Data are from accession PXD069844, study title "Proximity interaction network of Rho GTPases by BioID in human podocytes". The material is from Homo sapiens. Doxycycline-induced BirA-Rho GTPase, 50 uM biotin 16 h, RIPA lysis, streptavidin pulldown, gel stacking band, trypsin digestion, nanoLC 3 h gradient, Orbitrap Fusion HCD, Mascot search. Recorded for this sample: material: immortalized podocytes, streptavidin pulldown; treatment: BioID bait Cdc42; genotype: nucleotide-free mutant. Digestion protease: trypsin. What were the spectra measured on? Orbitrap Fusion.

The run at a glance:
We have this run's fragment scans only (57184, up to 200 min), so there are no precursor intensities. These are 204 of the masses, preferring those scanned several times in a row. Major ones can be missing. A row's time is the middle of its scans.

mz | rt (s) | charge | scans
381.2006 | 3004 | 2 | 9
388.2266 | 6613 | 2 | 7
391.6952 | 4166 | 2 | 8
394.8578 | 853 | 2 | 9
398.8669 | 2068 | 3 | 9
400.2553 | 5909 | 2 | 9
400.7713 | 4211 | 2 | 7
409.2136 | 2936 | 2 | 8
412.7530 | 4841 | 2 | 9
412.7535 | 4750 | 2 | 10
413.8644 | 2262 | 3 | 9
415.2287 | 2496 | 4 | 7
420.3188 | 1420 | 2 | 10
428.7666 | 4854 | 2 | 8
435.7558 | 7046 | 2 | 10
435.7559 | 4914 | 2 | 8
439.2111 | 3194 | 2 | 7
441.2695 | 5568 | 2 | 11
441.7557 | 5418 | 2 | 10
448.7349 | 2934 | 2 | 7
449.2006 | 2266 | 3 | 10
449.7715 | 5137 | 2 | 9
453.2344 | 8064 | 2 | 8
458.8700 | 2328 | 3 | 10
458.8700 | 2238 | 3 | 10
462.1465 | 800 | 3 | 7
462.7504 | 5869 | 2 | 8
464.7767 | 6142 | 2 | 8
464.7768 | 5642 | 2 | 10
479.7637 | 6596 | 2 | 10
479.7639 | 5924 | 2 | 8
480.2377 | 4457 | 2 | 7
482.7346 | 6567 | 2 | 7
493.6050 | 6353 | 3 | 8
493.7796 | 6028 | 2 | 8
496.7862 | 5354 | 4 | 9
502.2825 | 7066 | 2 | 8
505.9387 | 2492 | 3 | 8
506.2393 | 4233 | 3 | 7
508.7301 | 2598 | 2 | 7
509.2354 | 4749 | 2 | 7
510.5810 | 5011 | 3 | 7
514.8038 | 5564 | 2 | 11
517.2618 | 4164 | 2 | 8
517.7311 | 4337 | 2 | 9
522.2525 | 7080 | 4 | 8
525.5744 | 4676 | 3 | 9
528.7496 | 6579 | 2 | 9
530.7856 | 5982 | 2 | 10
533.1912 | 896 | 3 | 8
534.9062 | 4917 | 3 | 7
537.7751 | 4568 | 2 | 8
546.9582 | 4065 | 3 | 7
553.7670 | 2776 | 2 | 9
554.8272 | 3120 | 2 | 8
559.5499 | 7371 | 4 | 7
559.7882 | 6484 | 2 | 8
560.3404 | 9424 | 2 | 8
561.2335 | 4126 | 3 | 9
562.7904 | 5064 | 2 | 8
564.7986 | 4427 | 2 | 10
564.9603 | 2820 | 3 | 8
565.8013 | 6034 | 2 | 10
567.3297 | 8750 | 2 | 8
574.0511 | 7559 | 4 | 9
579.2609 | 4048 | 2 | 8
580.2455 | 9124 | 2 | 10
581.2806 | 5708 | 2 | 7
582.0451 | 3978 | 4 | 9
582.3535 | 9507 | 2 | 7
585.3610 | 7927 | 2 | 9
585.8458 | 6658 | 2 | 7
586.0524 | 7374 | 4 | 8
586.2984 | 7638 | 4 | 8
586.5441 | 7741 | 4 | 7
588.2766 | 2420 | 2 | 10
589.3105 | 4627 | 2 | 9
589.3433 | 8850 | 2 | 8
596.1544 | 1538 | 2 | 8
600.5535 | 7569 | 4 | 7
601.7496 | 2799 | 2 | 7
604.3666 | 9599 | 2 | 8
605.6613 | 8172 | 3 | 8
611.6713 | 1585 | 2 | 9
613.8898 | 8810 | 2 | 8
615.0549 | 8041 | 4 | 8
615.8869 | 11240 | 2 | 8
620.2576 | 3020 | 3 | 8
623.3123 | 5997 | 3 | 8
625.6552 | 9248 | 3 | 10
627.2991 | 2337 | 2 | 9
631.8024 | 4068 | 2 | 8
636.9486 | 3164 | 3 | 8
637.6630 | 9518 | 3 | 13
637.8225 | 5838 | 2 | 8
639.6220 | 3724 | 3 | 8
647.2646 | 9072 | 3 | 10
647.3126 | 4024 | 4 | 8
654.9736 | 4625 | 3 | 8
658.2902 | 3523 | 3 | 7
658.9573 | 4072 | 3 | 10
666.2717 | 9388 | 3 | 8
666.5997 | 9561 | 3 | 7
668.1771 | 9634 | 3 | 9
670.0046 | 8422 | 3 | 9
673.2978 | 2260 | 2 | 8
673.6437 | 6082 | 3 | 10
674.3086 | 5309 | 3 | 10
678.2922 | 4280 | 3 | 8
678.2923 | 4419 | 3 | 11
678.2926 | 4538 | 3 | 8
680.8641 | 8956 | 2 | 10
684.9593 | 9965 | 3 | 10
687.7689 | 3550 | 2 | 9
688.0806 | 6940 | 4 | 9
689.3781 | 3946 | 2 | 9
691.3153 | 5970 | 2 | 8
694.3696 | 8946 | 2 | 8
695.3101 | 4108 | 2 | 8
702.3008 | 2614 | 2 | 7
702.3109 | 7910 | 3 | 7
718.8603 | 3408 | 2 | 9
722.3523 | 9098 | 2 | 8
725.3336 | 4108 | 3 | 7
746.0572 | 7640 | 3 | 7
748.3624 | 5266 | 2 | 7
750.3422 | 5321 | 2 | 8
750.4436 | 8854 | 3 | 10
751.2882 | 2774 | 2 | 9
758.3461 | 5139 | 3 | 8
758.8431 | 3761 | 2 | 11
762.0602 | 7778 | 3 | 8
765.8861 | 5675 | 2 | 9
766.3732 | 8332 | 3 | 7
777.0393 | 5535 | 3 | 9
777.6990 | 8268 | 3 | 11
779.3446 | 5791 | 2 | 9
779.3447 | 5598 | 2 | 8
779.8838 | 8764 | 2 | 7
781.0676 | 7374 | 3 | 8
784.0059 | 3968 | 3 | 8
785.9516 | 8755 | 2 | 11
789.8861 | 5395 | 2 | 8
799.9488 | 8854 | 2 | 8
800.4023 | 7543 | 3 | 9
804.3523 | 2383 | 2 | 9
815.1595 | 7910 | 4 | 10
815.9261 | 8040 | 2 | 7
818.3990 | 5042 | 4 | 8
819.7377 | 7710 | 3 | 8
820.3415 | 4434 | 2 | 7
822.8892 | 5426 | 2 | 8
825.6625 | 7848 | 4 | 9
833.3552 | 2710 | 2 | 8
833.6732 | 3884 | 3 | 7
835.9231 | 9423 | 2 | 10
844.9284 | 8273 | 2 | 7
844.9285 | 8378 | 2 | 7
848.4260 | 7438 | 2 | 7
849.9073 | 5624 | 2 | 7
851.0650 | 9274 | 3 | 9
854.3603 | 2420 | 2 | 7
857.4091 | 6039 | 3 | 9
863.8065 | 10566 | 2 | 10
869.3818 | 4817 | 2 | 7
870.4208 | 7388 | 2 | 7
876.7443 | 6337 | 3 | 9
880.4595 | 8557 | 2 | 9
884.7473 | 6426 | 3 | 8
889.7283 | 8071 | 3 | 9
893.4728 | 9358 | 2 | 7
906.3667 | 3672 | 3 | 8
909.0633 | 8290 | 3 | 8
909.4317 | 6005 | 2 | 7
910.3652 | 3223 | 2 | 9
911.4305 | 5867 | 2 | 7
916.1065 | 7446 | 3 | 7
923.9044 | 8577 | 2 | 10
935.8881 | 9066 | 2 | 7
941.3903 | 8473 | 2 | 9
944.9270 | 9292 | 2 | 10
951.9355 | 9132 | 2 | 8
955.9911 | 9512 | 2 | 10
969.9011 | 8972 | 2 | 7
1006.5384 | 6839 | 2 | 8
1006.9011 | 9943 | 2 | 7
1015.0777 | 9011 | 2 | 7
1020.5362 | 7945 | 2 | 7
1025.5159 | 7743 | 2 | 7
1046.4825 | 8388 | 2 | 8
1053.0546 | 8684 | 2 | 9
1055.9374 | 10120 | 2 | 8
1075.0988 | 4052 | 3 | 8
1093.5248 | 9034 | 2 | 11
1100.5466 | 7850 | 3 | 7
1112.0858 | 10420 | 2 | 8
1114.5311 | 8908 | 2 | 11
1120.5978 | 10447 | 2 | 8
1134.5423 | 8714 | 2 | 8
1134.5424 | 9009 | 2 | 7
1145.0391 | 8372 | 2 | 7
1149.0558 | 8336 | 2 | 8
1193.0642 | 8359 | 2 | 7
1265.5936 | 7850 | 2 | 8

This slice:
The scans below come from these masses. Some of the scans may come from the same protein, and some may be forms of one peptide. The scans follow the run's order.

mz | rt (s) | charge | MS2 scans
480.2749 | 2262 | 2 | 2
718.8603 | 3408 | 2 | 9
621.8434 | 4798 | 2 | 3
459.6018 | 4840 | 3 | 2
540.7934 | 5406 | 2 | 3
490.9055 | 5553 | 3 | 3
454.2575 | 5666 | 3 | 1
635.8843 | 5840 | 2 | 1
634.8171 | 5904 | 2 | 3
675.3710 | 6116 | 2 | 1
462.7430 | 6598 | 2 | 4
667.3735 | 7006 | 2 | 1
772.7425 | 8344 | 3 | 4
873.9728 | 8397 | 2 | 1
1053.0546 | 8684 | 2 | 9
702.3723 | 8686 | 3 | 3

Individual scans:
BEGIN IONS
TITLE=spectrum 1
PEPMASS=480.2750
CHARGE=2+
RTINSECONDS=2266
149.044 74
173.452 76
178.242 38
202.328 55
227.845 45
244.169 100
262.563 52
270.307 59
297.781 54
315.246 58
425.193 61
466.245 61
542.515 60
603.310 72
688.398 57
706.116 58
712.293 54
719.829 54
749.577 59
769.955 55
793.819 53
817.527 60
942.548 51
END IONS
Explained peaks:
244.169: y2
466.245: b4
603.310: b5
Match: RPPDHIPK, probability 0.90
From: Afadin (AFDN, P55196)

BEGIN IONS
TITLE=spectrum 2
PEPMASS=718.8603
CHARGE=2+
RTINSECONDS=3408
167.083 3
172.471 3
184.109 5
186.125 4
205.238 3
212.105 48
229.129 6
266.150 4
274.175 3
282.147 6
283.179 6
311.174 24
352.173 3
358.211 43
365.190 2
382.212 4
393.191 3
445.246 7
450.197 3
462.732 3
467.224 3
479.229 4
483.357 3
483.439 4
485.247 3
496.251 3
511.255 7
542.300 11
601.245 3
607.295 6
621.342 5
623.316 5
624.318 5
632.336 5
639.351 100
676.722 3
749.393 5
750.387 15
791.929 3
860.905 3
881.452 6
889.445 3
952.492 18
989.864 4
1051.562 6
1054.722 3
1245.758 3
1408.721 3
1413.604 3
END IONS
Explained peaks:
184.109: internal PN-CO
186.125: y2-H2O
212.105: internal PN
282.147: internal PPS
311.174: y7-H2O²⁺
358.211: y4
382.212: internal PNVA
445.246: y5
467.224: b5-H2O
542.300: y6
621.342: y7-H2O
623.316: y13-NH3²⁺
624.318: internal PNVANQ
639.351: y7
749.393: y8-H2O
750.387: y8-NH3
881.452: y9
952.492: y10
1051.562: y11
Match: SSPNVANQPPSPGGK, probability 0.99
From: Afadin (AFDN, P55196)

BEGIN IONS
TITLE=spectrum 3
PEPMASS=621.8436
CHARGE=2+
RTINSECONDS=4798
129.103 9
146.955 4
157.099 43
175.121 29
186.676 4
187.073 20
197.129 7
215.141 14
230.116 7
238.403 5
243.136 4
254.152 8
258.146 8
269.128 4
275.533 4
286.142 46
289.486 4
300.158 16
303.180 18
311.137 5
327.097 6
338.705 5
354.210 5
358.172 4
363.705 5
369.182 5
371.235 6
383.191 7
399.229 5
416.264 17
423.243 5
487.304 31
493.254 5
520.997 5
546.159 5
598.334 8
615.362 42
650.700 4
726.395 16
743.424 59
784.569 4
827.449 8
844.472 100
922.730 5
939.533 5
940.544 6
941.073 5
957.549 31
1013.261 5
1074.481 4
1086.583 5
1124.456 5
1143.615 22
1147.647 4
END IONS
Explained peaks:
129.103: a2
157.099: b2
175.121: y1
187.073: internal GE
197.129: internal LT-H2O
215.141: internal LT
230.116: internal TQ
243.136: internal EL
258.146: a3
286.142: b3
300.158: internal GEL
303.180: y2
363.705: y6-NH3²⁺
371.235: a4
399.229: b4
416.264: y3
487.304: y4
598.334: y5-NH3
615.362: y5
726.395: y6-NH3
743.424: y6
827.449: y7-NH3
844.472: y7
957.549: y8
1143.615: y10
Match: VGELTQQALQR, probability 0.99
From: Partitioning defective 3 homolog B (PARD3B, Q8TEW8)

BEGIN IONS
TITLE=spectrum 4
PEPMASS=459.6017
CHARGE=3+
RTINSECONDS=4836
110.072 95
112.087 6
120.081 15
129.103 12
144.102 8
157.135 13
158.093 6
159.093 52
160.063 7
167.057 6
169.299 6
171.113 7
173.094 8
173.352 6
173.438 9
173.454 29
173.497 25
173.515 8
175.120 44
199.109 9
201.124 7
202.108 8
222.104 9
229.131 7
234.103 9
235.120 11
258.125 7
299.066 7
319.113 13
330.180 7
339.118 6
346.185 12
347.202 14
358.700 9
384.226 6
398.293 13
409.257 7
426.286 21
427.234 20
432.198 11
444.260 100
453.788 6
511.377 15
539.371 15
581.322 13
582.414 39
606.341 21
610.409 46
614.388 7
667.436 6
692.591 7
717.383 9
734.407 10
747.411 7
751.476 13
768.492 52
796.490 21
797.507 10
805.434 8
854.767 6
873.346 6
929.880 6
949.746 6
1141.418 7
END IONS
Explained peaks:
110.072: immonium H
112.087: immonium R-NH3
120.081: b2-NH3²⁺
158.093: y1-NH3
159.093: immonium W
171.113: internal GI
173.094: internal TA
175.120: y1
199.109: internal PT
229.131: y2-NH3
235.120: internal HP
258.125: internal AW
330.180: y3-NH3
398.293: a4
409.257: b4-NH3
426.286: b4
427.234: y4-NH3
444.260: y4
511.377: a5
539.371: b5
581.322: y5
582.414: a6
610.409: b6
768.492: a7
796.490: b7
Match: RVGIIAWHPTAR, probability 0.99
From: Coronin-1B (CORO1B, Q9BR76)

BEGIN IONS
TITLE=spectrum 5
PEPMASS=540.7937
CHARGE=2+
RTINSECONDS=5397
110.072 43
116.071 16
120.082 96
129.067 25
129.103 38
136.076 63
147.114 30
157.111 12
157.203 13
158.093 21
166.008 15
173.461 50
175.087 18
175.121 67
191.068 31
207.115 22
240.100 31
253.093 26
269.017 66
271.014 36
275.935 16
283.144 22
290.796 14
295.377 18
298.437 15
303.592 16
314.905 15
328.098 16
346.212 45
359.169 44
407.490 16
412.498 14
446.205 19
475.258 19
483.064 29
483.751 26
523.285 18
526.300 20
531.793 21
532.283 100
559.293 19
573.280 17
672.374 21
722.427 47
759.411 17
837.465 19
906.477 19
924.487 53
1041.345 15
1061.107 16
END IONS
Explained peaks:
120.082: immonium F
157.111: y1-H2O
158.093: y1-NH3
175.121: y1
359.169: b3
446.205: b4
531.793: precursor-H2O²⁺
532.283: precursor-NH3²⁺
559.293: b5
672.374: b6
722.427: y6
759.411: b7
906.477: b8
924.487: y8
Match: RSDSLLSFR, probability 0.99
From: Cdc42 effector protein 1 (CDC42EP1, Q00587)

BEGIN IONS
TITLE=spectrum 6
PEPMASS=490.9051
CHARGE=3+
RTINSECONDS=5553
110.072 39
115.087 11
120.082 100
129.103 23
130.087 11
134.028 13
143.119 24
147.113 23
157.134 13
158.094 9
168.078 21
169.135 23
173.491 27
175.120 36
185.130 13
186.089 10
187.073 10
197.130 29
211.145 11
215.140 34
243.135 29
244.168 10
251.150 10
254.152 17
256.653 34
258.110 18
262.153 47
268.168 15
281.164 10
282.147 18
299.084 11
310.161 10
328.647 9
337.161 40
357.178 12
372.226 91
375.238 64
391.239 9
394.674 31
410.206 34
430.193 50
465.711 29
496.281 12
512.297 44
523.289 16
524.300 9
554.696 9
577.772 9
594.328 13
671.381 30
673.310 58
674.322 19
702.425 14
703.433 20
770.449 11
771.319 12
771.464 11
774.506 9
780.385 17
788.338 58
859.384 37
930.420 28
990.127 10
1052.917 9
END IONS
Explained peaks:
110.072: immonium H
157.134: internal LA-CO
158.094: a2
168.078: b2-H2O
175.120: y1
185.130: internal LA
186.089: b2
187.073: internal AD
215.140: internal LE-CO
243.135: internal LE
251.150: internal HL
256.653: y4²⁺
258.110: internal AAD
262.153: y2
281.164: b3-H2O
282.147: b3-NH3
299.084: internal C[+58.0055]H
328.647: y5-NH3²⁺
337.161: y5²⁺
375.238: y3
394.674: y6²⁺
410.206: b4-H2O
430.193: y7²⁺
465.711: y8²⁺
512.297: y4
523.289: b5-H2O
577.772: y10-H2O²⁺
594.328: b6-H2O
673.310: y5
771.319: y6-NH3
788.338: y6
859.384: y7
930.420: y8
Match: QGLELAADC[+58.0055]HLSR, probability 0.99
From: Afadin (AFDN, P55196)

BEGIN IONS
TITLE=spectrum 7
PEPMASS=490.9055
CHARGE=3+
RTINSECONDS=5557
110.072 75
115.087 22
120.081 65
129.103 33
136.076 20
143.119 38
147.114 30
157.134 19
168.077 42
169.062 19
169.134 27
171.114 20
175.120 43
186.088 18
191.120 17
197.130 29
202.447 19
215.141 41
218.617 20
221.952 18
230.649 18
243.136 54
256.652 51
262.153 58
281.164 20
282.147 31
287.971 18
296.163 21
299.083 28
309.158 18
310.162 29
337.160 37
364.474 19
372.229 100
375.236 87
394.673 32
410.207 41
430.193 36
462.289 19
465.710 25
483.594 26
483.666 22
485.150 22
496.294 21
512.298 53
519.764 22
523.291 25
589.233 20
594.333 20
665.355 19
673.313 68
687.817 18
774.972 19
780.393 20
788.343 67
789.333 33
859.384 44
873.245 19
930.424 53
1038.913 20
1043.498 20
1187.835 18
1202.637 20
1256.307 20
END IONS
The same precursor as scan 6 and at about the same time. Shared peaks include scan 6's y5, y5²⁺, y6, y6²⁺, y7, y7²⁺, y8 and y8²⁺.
Explained peaks:
110.072: immonium H
143.119: internal GL-CO
168.077: b2-H2O
169.062: b2-NH3
171.114: internal GL
175.120: y1
186.088: b2
215.141: internal LE-CO
243.136: internal LE
256.652: y4²⁺
262.153: y2
281.164: b3-H2O
282.147: b3-NH3
299.083: internal C[+58.0055]H
337.160: y5²⁺
375.236: y3
394.673: y6²⁺
410.207: b4-H2O
430.193: y7²⁺
465.710: y8²⁺
485.150: internal ADC[+58.0055]H
512.298: y4
523.291: b5-H2O
594.333: b6-H2O
673.313: y5
780.393: b8-H2O
788.343: y6
859.384: y7
930.424: y8
1043.498: y9
Match: QGLELAADC[+58.0055]HLSR, probability 0.99
From: Afadin (AFDN, P55196)

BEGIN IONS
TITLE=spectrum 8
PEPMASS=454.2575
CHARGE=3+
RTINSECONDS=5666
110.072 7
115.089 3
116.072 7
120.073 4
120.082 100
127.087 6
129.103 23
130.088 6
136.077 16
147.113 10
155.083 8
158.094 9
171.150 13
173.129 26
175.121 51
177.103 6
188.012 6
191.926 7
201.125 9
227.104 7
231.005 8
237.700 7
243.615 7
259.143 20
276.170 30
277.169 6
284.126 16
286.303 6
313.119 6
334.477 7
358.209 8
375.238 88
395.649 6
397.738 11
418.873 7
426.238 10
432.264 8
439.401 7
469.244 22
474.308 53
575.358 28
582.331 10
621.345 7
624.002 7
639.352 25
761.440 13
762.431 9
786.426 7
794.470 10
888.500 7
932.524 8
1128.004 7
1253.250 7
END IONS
Explained peaks:
120.082: immonium F
127.087: internal GP-CO
155.083: internal GP
158.094: y1-NH3
173.129: internal TV-CO
175.121: y1
201.125: internal TV
227.104: internal PE
259.143: y2-NH3
276.170: y2
284.126: internal GPE
358.209: y3-NH3
375.238: y3
469.244: b5
474.308: y4
575.358: y5
582.331: b6
621.345: b7-H2O
639.352: b7
761.440: y7-H2O
762.431: y7-NH3
786.426: b8
932.524: y9-NH3
Match: KGPEGLGFTVVTR, probability 0.99
From: Partitioning defective 3 homolog B (PARD3B, Q8TEW8)

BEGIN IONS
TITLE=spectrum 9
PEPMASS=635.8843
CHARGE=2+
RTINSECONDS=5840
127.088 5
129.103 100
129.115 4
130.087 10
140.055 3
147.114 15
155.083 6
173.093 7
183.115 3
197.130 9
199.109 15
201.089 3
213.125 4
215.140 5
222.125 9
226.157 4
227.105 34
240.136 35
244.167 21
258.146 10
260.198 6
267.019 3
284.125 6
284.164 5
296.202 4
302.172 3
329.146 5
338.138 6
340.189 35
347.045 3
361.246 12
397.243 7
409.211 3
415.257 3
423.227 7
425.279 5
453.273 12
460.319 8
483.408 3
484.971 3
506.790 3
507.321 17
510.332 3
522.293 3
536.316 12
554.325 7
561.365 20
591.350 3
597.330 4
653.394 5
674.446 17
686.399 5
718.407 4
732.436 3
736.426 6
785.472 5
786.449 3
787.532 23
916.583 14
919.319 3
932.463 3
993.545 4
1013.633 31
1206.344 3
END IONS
Explained peaks:
129.103: y1-H2O
130.087: y1-NH3
147.114: y1
240.136: b2-H2O
258.146: b2
260.198: y2
284.164: internal TVT-H2O
302.172: internal TVT
340.189: internal PEI
361.246: y3
415.257: internal ITVT
453.273: internal PEII
460.319: y4
507.321: y9²⁺
554.325: b10-NH3²⁺
561.365: y5
597.330: b5
653.394: internal PEIITV
674.446: y6
787.532: y7
916.583: y8
1013.633: y9
Match: KEPEIITVTLK, probability 0.99
From: Afadin (AFDN, P55196)

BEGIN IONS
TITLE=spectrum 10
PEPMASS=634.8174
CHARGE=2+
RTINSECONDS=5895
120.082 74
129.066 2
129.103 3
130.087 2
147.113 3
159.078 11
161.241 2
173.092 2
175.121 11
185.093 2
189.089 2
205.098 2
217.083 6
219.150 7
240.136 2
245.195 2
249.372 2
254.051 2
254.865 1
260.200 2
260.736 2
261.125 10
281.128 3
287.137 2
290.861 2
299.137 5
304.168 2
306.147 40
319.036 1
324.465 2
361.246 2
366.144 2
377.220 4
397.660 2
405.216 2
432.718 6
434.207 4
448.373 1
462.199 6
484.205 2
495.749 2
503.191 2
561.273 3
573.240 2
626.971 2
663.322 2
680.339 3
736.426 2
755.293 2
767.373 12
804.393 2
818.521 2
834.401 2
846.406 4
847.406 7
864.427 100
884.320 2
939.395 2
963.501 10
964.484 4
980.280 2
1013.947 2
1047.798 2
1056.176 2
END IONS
Explained peaks:
120.082: immonium F
159.078: b2
175.121: y1
185.093: internal PS
205.098: internal GF
281.128: internal PSN-H2O
287.137: y2-NH3
299.137: internal PSN
304.168: internal GFV
306.147: b3
377.220: a4
405.216: b4
432.718: y7²⁺
462.199: internal PSNY
561.273: internal PSNYV
680.339: y5
767.373: y6
847.406: y7-NH3
864.427: y7
963.501: y8
Match: TGFVPSNYVER, probability 0.99
From: SH2/SH3 adapter protein NCK1 (NCK1, P16333)

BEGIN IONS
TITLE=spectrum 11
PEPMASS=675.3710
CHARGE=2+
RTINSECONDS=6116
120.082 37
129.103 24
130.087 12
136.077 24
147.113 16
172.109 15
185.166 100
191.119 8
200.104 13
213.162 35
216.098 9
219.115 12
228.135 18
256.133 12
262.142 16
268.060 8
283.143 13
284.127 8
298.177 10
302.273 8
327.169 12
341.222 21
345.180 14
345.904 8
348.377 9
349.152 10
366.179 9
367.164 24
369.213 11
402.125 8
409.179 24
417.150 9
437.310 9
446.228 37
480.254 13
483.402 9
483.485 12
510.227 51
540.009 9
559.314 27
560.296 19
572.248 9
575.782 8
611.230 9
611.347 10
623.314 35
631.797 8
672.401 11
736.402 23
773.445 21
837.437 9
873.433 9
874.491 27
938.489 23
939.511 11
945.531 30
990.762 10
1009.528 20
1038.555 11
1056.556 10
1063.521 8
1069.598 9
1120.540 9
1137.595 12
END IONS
Explained peaks:
129.103: y1-H2O
130.087: y1-NH3
147.113: y1
185.166: a2
213.162: b2
262.142: y2
341.222: b3
345.180: y3-CH4SO
409.179: y3
446.228: y4-CH4SO
510.227: y4
559.314: y5-CH4SO
560.296: y10-H2O²⁺
623.314: y5
672.401: y6-CH4SO
736.402: y6
773.445: y7-CH4SO
837.437: y7
874.491: y8-CH4SO
938.489: y8
945.531: y9-CH4SO
1009.528: y9
1137.595: y10
Match: IVQATTLLTM[+15.9949]DK, probability 0.99
From: Afadin (AFDN, P55196)

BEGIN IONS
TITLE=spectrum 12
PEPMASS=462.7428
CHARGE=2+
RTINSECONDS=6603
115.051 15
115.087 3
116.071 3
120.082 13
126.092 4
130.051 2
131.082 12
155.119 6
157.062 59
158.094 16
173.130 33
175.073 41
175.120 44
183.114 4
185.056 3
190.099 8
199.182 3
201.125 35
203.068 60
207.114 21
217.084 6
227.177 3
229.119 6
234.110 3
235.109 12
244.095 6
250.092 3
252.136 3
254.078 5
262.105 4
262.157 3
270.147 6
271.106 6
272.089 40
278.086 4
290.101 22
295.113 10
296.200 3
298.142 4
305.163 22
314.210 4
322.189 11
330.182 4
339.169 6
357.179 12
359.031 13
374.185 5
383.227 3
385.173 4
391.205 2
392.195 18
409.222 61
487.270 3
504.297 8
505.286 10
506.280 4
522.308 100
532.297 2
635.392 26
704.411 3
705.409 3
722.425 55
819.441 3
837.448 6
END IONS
Compared with scan 5, the neutral mass is about 156.10 Da lighter. Shared peaks include scan 5's y1 and y6. Shifted by that mass: that scan's b3 to 203.068 (b2 here), b4 to 290.101 (b3 here).
Explained peaks:
120.082: immonium F
158.094: y1-NH3
173.130: internal SL-CO
175.073: a2
175.120: y1
183.114: internal SL-H2O
185.056: b2-H2O
199.182: internal LL-CO
201.125: internal SL
203.068: b2
207.114: internal SF-CO
227.177: internal LL
235.109: internal SF
262.105: a3
272.089: b3-H2O
290.101: b3
296.200: internal SLL-H2O
305.163: y2-NH3
314.210: internal SLL
322.189: y2
385.173: b4-H2O
392.195: y3-NH3
409.222: y3
504.297: y4-H2O
505.286: y4-NH3
522.308: y4
635.392: y5
704.411: y6-H2O
722.425: y6
819.441: y7-H2O
837.448: y7
Match: SDSLLSFR, probability 0.99
From: Cdc42 effector protein 1 (CDC42EP1, Q00587)

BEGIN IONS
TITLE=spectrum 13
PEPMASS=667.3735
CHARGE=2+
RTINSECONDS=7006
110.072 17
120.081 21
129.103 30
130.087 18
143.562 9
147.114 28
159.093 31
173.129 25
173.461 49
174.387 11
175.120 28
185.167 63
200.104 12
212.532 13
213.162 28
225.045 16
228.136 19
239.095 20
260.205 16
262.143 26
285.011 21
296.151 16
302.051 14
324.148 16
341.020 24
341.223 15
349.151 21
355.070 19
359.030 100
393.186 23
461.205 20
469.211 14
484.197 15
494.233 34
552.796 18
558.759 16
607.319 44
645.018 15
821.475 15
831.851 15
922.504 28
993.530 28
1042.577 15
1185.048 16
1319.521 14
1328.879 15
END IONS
Compared with scan 11, the neutral mass is about 15.99 Da lighter. The peaks in common include that scan's b2, b3, y1 and y2. Shifted by that mass: scan 11's y3 to 393.186, y4 to 494.233, y5 to 607.319, y8 to 922.504, y9 to 993.530.
Explained peaks:
129.103: y1-H2O
130.087: y1-NH3
147.114: y1
185.167: a2
213.162: b2
262.143: y2
341.223: b3
393.186: y3
494.233: y4
552.796: y10-NH3²⁺
607.319: y5
922.504: y8
993.530: y9
Match: IVQATTLLTMDK, probability 0.99
From: Afadin (AFDN, P55196)

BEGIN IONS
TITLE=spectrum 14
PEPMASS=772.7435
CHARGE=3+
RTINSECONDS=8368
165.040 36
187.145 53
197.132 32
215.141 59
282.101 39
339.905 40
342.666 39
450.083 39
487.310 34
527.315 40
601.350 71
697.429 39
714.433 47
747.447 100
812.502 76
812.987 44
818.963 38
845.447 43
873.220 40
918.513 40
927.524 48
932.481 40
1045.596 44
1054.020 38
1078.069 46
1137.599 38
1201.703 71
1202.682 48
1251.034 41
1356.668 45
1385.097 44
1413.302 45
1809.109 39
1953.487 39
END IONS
Explained peaks: no assignments
Match: none found

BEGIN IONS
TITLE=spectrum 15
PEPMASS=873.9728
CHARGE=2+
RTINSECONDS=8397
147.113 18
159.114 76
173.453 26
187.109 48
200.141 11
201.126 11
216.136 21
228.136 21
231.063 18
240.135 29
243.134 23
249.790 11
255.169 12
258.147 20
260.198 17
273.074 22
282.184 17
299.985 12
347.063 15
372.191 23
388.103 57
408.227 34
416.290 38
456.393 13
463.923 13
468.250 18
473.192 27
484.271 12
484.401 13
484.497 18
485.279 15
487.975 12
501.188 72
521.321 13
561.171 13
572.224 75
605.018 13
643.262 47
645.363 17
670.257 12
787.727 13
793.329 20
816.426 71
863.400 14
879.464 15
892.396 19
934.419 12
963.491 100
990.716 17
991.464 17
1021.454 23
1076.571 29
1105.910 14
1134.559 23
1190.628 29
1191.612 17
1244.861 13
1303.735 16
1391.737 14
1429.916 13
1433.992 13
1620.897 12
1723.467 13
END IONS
Explained peaks:
147.113: y1
159.114: a2
187.109: b2
240.135: internal IGS-H2O
258.147: internal IGS
260.198: y2
282.184: b3-H2O
372.191: internal GSLN
416.290: y4
645.363: y6
816.426: y8
963.491: y9
1076.571: y10
1190.628: y11
Match: SVIGSLNIFGNNDGVLK, probability 0.99
From: Partitioning defective 3 homolog B (PARD3B, Q8TEW8)

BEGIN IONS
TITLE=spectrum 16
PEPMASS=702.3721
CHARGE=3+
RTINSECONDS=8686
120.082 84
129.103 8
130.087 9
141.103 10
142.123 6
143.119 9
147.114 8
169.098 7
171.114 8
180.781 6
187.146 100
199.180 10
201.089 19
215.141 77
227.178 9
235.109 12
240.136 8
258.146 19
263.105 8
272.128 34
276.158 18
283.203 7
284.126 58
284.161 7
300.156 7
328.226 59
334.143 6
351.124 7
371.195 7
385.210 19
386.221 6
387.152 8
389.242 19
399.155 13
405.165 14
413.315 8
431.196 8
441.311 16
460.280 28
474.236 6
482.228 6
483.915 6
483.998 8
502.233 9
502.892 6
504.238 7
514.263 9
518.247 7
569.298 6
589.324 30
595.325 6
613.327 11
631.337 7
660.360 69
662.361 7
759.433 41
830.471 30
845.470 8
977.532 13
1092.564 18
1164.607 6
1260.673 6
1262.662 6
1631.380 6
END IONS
Explained peaks:
120.082: immonium F
129.103: y1-H2O
130.087: y1-NH3
141.103: internal PA-CO
143.119: internal AV-CO
147.114: y1
169.098: internal PA
171.114: internal AV
187.146: a2
199.180: internal IL-CO
201.089: internal AE
215.141: b2
227.178: internal IL
235.109: internal DF-CO
258.146: y2-H2O
263.105: internal DF
272.128: internal AEA
276.158: y2
284.126: internal DPA
300.156: internal VAE
328.226: b3
334.143: internal ADF
371.195: internal AVAE
385.210: internal AEAL
389.242: y3
399.155: internal DPAD
405.165: internal STTD
413.315: a4
431.196: internal PADF
441.311: b4
460.280: y4
502.233: internal PADFA
589.324: y5
660.360: y6
759.433: y7
830.471: y8
845.470: b8
977.532: y9
1092.564: y10
Match: TILLSTTDPADFAVAEALEK, probability 0.99
From: Afadin (AFDN, P55196)

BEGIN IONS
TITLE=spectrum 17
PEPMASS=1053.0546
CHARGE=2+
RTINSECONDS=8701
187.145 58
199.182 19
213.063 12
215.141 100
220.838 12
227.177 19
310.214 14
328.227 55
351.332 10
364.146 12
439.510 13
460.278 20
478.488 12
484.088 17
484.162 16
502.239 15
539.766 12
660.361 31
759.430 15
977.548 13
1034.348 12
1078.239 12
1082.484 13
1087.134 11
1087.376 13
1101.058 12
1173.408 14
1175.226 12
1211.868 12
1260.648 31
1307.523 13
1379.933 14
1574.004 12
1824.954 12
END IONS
Same neutral mass as scan 16, at another charge and at about the same time. Shared peaks include that scan's b2, b3, y4, y6, y7 and y9.
Explained peaks:
187.145: a2
199.182: internal IL-CO
215.141: b2
227.177: internal IL
310.214: b3-H2O
328.227: b3
460.278: y4
660.361: y6
759.430: y7
977.548: y9
1260.648: y12
Match: TILLSTTDPADFAVAEALEK, probability 0.90
From: Afadin (AFDN, P55196)

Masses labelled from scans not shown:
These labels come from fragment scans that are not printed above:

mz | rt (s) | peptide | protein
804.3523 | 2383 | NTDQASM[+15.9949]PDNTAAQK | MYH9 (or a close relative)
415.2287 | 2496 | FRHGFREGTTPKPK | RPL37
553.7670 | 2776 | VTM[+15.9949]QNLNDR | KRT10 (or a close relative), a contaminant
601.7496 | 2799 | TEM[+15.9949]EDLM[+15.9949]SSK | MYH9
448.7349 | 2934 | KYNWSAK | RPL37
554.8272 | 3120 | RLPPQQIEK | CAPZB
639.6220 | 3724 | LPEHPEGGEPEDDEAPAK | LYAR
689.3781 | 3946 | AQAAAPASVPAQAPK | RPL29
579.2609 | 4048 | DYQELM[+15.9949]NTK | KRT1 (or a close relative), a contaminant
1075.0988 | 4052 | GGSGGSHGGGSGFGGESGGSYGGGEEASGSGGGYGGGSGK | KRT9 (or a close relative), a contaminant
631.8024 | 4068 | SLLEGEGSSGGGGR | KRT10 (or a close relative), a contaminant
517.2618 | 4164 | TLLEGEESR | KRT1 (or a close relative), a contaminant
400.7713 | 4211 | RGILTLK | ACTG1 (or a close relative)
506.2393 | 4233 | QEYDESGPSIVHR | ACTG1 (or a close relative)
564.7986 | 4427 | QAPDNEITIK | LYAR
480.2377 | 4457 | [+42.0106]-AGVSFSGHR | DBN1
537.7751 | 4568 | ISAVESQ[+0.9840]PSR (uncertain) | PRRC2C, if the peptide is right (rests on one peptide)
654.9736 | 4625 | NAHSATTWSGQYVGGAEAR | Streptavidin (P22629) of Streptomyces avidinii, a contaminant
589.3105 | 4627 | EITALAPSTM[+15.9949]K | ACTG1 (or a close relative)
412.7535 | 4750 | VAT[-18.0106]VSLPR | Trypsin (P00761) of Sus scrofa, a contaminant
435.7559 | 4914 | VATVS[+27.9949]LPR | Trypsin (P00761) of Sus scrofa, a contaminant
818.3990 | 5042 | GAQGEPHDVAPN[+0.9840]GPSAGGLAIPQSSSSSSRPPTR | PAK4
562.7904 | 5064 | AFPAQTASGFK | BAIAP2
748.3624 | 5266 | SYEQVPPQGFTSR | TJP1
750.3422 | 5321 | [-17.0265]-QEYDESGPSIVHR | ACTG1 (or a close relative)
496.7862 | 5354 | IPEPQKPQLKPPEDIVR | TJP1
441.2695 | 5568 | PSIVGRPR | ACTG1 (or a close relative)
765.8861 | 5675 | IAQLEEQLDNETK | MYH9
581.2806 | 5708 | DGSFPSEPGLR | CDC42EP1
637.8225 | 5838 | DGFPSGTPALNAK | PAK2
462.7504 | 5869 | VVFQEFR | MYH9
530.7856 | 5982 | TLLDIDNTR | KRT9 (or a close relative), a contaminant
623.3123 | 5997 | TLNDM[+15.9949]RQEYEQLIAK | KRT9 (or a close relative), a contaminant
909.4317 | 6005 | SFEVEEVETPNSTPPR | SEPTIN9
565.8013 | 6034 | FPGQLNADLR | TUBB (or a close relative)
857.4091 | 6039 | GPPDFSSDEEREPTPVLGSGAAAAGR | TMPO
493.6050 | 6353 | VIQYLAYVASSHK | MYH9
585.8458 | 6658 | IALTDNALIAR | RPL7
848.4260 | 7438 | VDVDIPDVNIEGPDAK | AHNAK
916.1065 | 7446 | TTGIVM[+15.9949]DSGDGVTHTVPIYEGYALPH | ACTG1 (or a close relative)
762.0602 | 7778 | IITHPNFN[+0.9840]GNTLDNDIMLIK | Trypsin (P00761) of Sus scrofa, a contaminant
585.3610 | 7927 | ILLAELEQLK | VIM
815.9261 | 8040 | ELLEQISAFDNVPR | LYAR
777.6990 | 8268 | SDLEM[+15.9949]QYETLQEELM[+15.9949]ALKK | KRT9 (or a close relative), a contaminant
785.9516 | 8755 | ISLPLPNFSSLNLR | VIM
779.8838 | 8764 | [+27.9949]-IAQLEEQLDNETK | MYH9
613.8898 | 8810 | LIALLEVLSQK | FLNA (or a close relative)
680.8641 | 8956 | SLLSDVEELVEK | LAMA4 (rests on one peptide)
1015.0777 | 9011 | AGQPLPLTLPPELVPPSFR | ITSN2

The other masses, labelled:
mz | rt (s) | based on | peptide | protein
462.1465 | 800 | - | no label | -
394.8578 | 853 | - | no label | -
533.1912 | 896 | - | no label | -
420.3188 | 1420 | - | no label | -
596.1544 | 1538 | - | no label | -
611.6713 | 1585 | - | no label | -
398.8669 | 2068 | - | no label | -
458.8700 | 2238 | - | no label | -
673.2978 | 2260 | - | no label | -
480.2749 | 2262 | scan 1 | RPPDHIPK | AFDN
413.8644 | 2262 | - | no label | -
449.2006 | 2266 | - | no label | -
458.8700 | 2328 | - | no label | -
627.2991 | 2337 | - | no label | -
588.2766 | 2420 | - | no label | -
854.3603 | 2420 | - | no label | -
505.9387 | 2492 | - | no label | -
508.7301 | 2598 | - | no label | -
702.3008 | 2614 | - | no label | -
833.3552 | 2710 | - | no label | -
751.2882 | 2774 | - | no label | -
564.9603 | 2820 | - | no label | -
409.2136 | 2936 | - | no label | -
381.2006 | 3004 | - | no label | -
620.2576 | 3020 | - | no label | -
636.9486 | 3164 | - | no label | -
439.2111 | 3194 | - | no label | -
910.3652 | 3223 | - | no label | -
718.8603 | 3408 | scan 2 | SSPNVANQPPSPGGK | AFDN
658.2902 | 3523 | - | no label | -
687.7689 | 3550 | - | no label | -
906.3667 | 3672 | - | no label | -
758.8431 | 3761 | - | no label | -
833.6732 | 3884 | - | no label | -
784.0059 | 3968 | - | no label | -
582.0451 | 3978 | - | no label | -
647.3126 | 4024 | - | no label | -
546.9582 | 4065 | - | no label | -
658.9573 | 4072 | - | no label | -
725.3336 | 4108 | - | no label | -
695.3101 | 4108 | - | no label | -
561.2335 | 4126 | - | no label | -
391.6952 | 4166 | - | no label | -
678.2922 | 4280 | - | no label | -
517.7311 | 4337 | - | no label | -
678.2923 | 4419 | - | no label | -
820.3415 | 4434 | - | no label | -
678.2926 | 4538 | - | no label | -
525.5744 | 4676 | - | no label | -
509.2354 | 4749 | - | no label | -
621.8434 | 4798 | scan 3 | VGELTQQALQR | PARD3B
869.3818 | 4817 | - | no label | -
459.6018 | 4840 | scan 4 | RVGIIAWHPTAR | CORO1B
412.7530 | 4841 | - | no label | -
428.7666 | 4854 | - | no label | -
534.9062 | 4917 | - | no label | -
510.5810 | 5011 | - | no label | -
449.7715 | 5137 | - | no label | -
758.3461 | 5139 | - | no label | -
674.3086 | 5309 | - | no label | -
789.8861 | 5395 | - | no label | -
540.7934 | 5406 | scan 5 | RSDSLLSFR | CDC42EP1
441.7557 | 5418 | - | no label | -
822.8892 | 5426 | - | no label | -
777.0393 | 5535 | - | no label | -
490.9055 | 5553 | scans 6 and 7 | QGLELAADC[+58.0055]HLSR | AFDN
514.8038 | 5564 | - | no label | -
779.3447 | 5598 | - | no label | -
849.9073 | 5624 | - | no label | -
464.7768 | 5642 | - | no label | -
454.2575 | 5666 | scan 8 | KGPEGLGFTVVTR | PARD3B
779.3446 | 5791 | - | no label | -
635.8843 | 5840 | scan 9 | KEPEIITVTLK | AFDN
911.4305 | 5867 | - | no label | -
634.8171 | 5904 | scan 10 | TGFVPSNYVER | NCK1
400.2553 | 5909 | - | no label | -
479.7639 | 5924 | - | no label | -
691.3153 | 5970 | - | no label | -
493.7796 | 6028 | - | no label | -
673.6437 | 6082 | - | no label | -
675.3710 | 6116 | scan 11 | IVQATTLLTM[+15.9949]DK | AFDN
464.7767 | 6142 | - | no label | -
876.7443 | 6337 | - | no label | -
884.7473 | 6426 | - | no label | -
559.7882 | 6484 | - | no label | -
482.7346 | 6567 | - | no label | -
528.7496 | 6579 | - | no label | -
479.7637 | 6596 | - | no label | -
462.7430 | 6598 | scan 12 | SDSLLSFR | CDC42EP1
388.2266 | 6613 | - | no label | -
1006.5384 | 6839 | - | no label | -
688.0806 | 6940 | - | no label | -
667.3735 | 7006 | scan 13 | IVQATTLLTMDK | AFDN
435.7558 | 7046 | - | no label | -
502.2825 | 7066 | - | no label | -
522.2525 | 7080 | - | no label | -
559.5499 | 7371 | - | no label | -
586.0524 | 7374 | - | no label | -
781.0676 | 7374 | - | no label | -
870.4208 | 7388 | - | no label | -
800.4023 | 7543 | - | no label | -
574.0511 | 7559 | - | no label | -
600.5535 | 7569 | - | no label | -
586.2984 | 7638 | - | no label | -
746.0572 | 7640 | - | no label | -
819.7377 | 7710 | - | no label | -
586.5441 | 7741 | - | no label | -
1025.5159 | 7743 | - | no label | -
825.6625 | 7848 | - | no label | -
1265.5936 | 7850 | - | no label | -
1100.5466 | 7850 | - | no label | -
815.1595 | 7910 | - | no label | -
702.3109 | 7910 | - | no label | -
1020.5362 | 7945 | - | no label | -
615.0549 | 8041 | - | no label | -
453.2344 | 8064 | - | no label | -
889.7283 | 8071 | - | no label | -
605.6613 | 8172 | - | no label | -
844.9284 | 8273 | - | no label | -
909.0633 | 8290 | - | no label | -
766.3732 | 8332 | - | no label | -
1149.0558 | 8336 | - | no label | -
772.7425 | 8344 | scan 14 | no label | -
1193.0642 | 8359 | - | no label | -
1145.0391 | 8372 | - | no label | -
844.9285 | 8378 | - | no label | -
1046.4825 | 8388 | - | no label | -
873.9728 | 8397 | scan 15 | SVIGSLNIFGNNDGVLK | PARD3B
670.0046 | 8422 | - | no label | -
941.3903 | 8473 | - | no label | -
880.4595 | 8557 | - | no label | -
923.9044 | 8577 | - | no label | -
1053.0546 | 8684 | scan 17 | TILLSTTDPADFAVAEALEK | AFDN
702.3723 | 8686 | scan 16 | TILLSTTDPADFAVAEALEK | AFDN
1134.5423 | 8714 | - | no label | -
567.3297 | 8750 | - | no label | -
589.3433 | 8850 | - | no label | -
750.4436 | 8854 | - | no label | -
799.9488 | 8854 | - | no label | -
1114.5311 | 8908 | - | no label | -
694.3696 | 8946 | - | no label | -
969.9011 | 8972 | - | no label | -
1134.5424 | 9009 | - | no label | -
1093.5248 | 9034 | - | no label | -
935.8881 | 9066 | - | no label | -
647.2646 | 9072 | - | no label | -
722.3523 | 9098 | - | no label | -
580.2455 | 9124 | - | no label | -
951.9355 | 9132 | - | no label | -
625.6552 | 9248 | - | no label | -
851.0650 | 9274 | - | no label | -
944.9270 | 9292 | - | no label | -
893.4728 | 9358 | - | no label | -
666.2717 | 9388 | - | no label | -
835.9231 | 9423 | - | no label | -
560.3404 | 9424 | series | probably a PEG-type polymer or detergent, in a series with steps of C2H4O | -
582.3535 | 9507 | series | probably a PEG-type polymer or detergent, in a series with steps of C2H4O | -
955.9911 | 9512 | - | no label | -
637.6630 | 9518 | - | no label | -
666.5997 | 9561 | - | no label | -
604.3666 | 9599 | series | probably a PEG-type polymer or detergent, in a series with steps of C2H4O | -
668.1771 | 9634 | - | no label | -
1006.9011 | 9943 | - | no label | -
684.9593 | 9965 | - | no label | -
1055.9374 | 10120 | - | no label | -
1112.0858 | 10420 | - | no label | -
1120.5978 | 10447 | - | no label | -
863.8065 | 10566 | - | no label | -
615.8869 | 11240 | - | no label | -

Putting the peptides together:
- Scans 1, 2, 6, 7, 9, 11, 13, 16 and 17: 6 peptides of Afadin (AFDN, P55196). These scans cover residues 265-284, 346-353, 833-857, 1003-1013 and 1172-1186 of its 1824 residues.
- Scans 3, 8 and 15: 3 peptides of Partitioning defective 3 homolog B (PARD3B, Q8TEW8). These scans cover residues 23-33, 299-315 and 388-400 of its 1205 residues.
- Scans 5 and 12: 2 peptides of Cdc42 effector protein 1 (CDC42EP1, Q00587). These scans cover residues 189-197 of its 391 residues.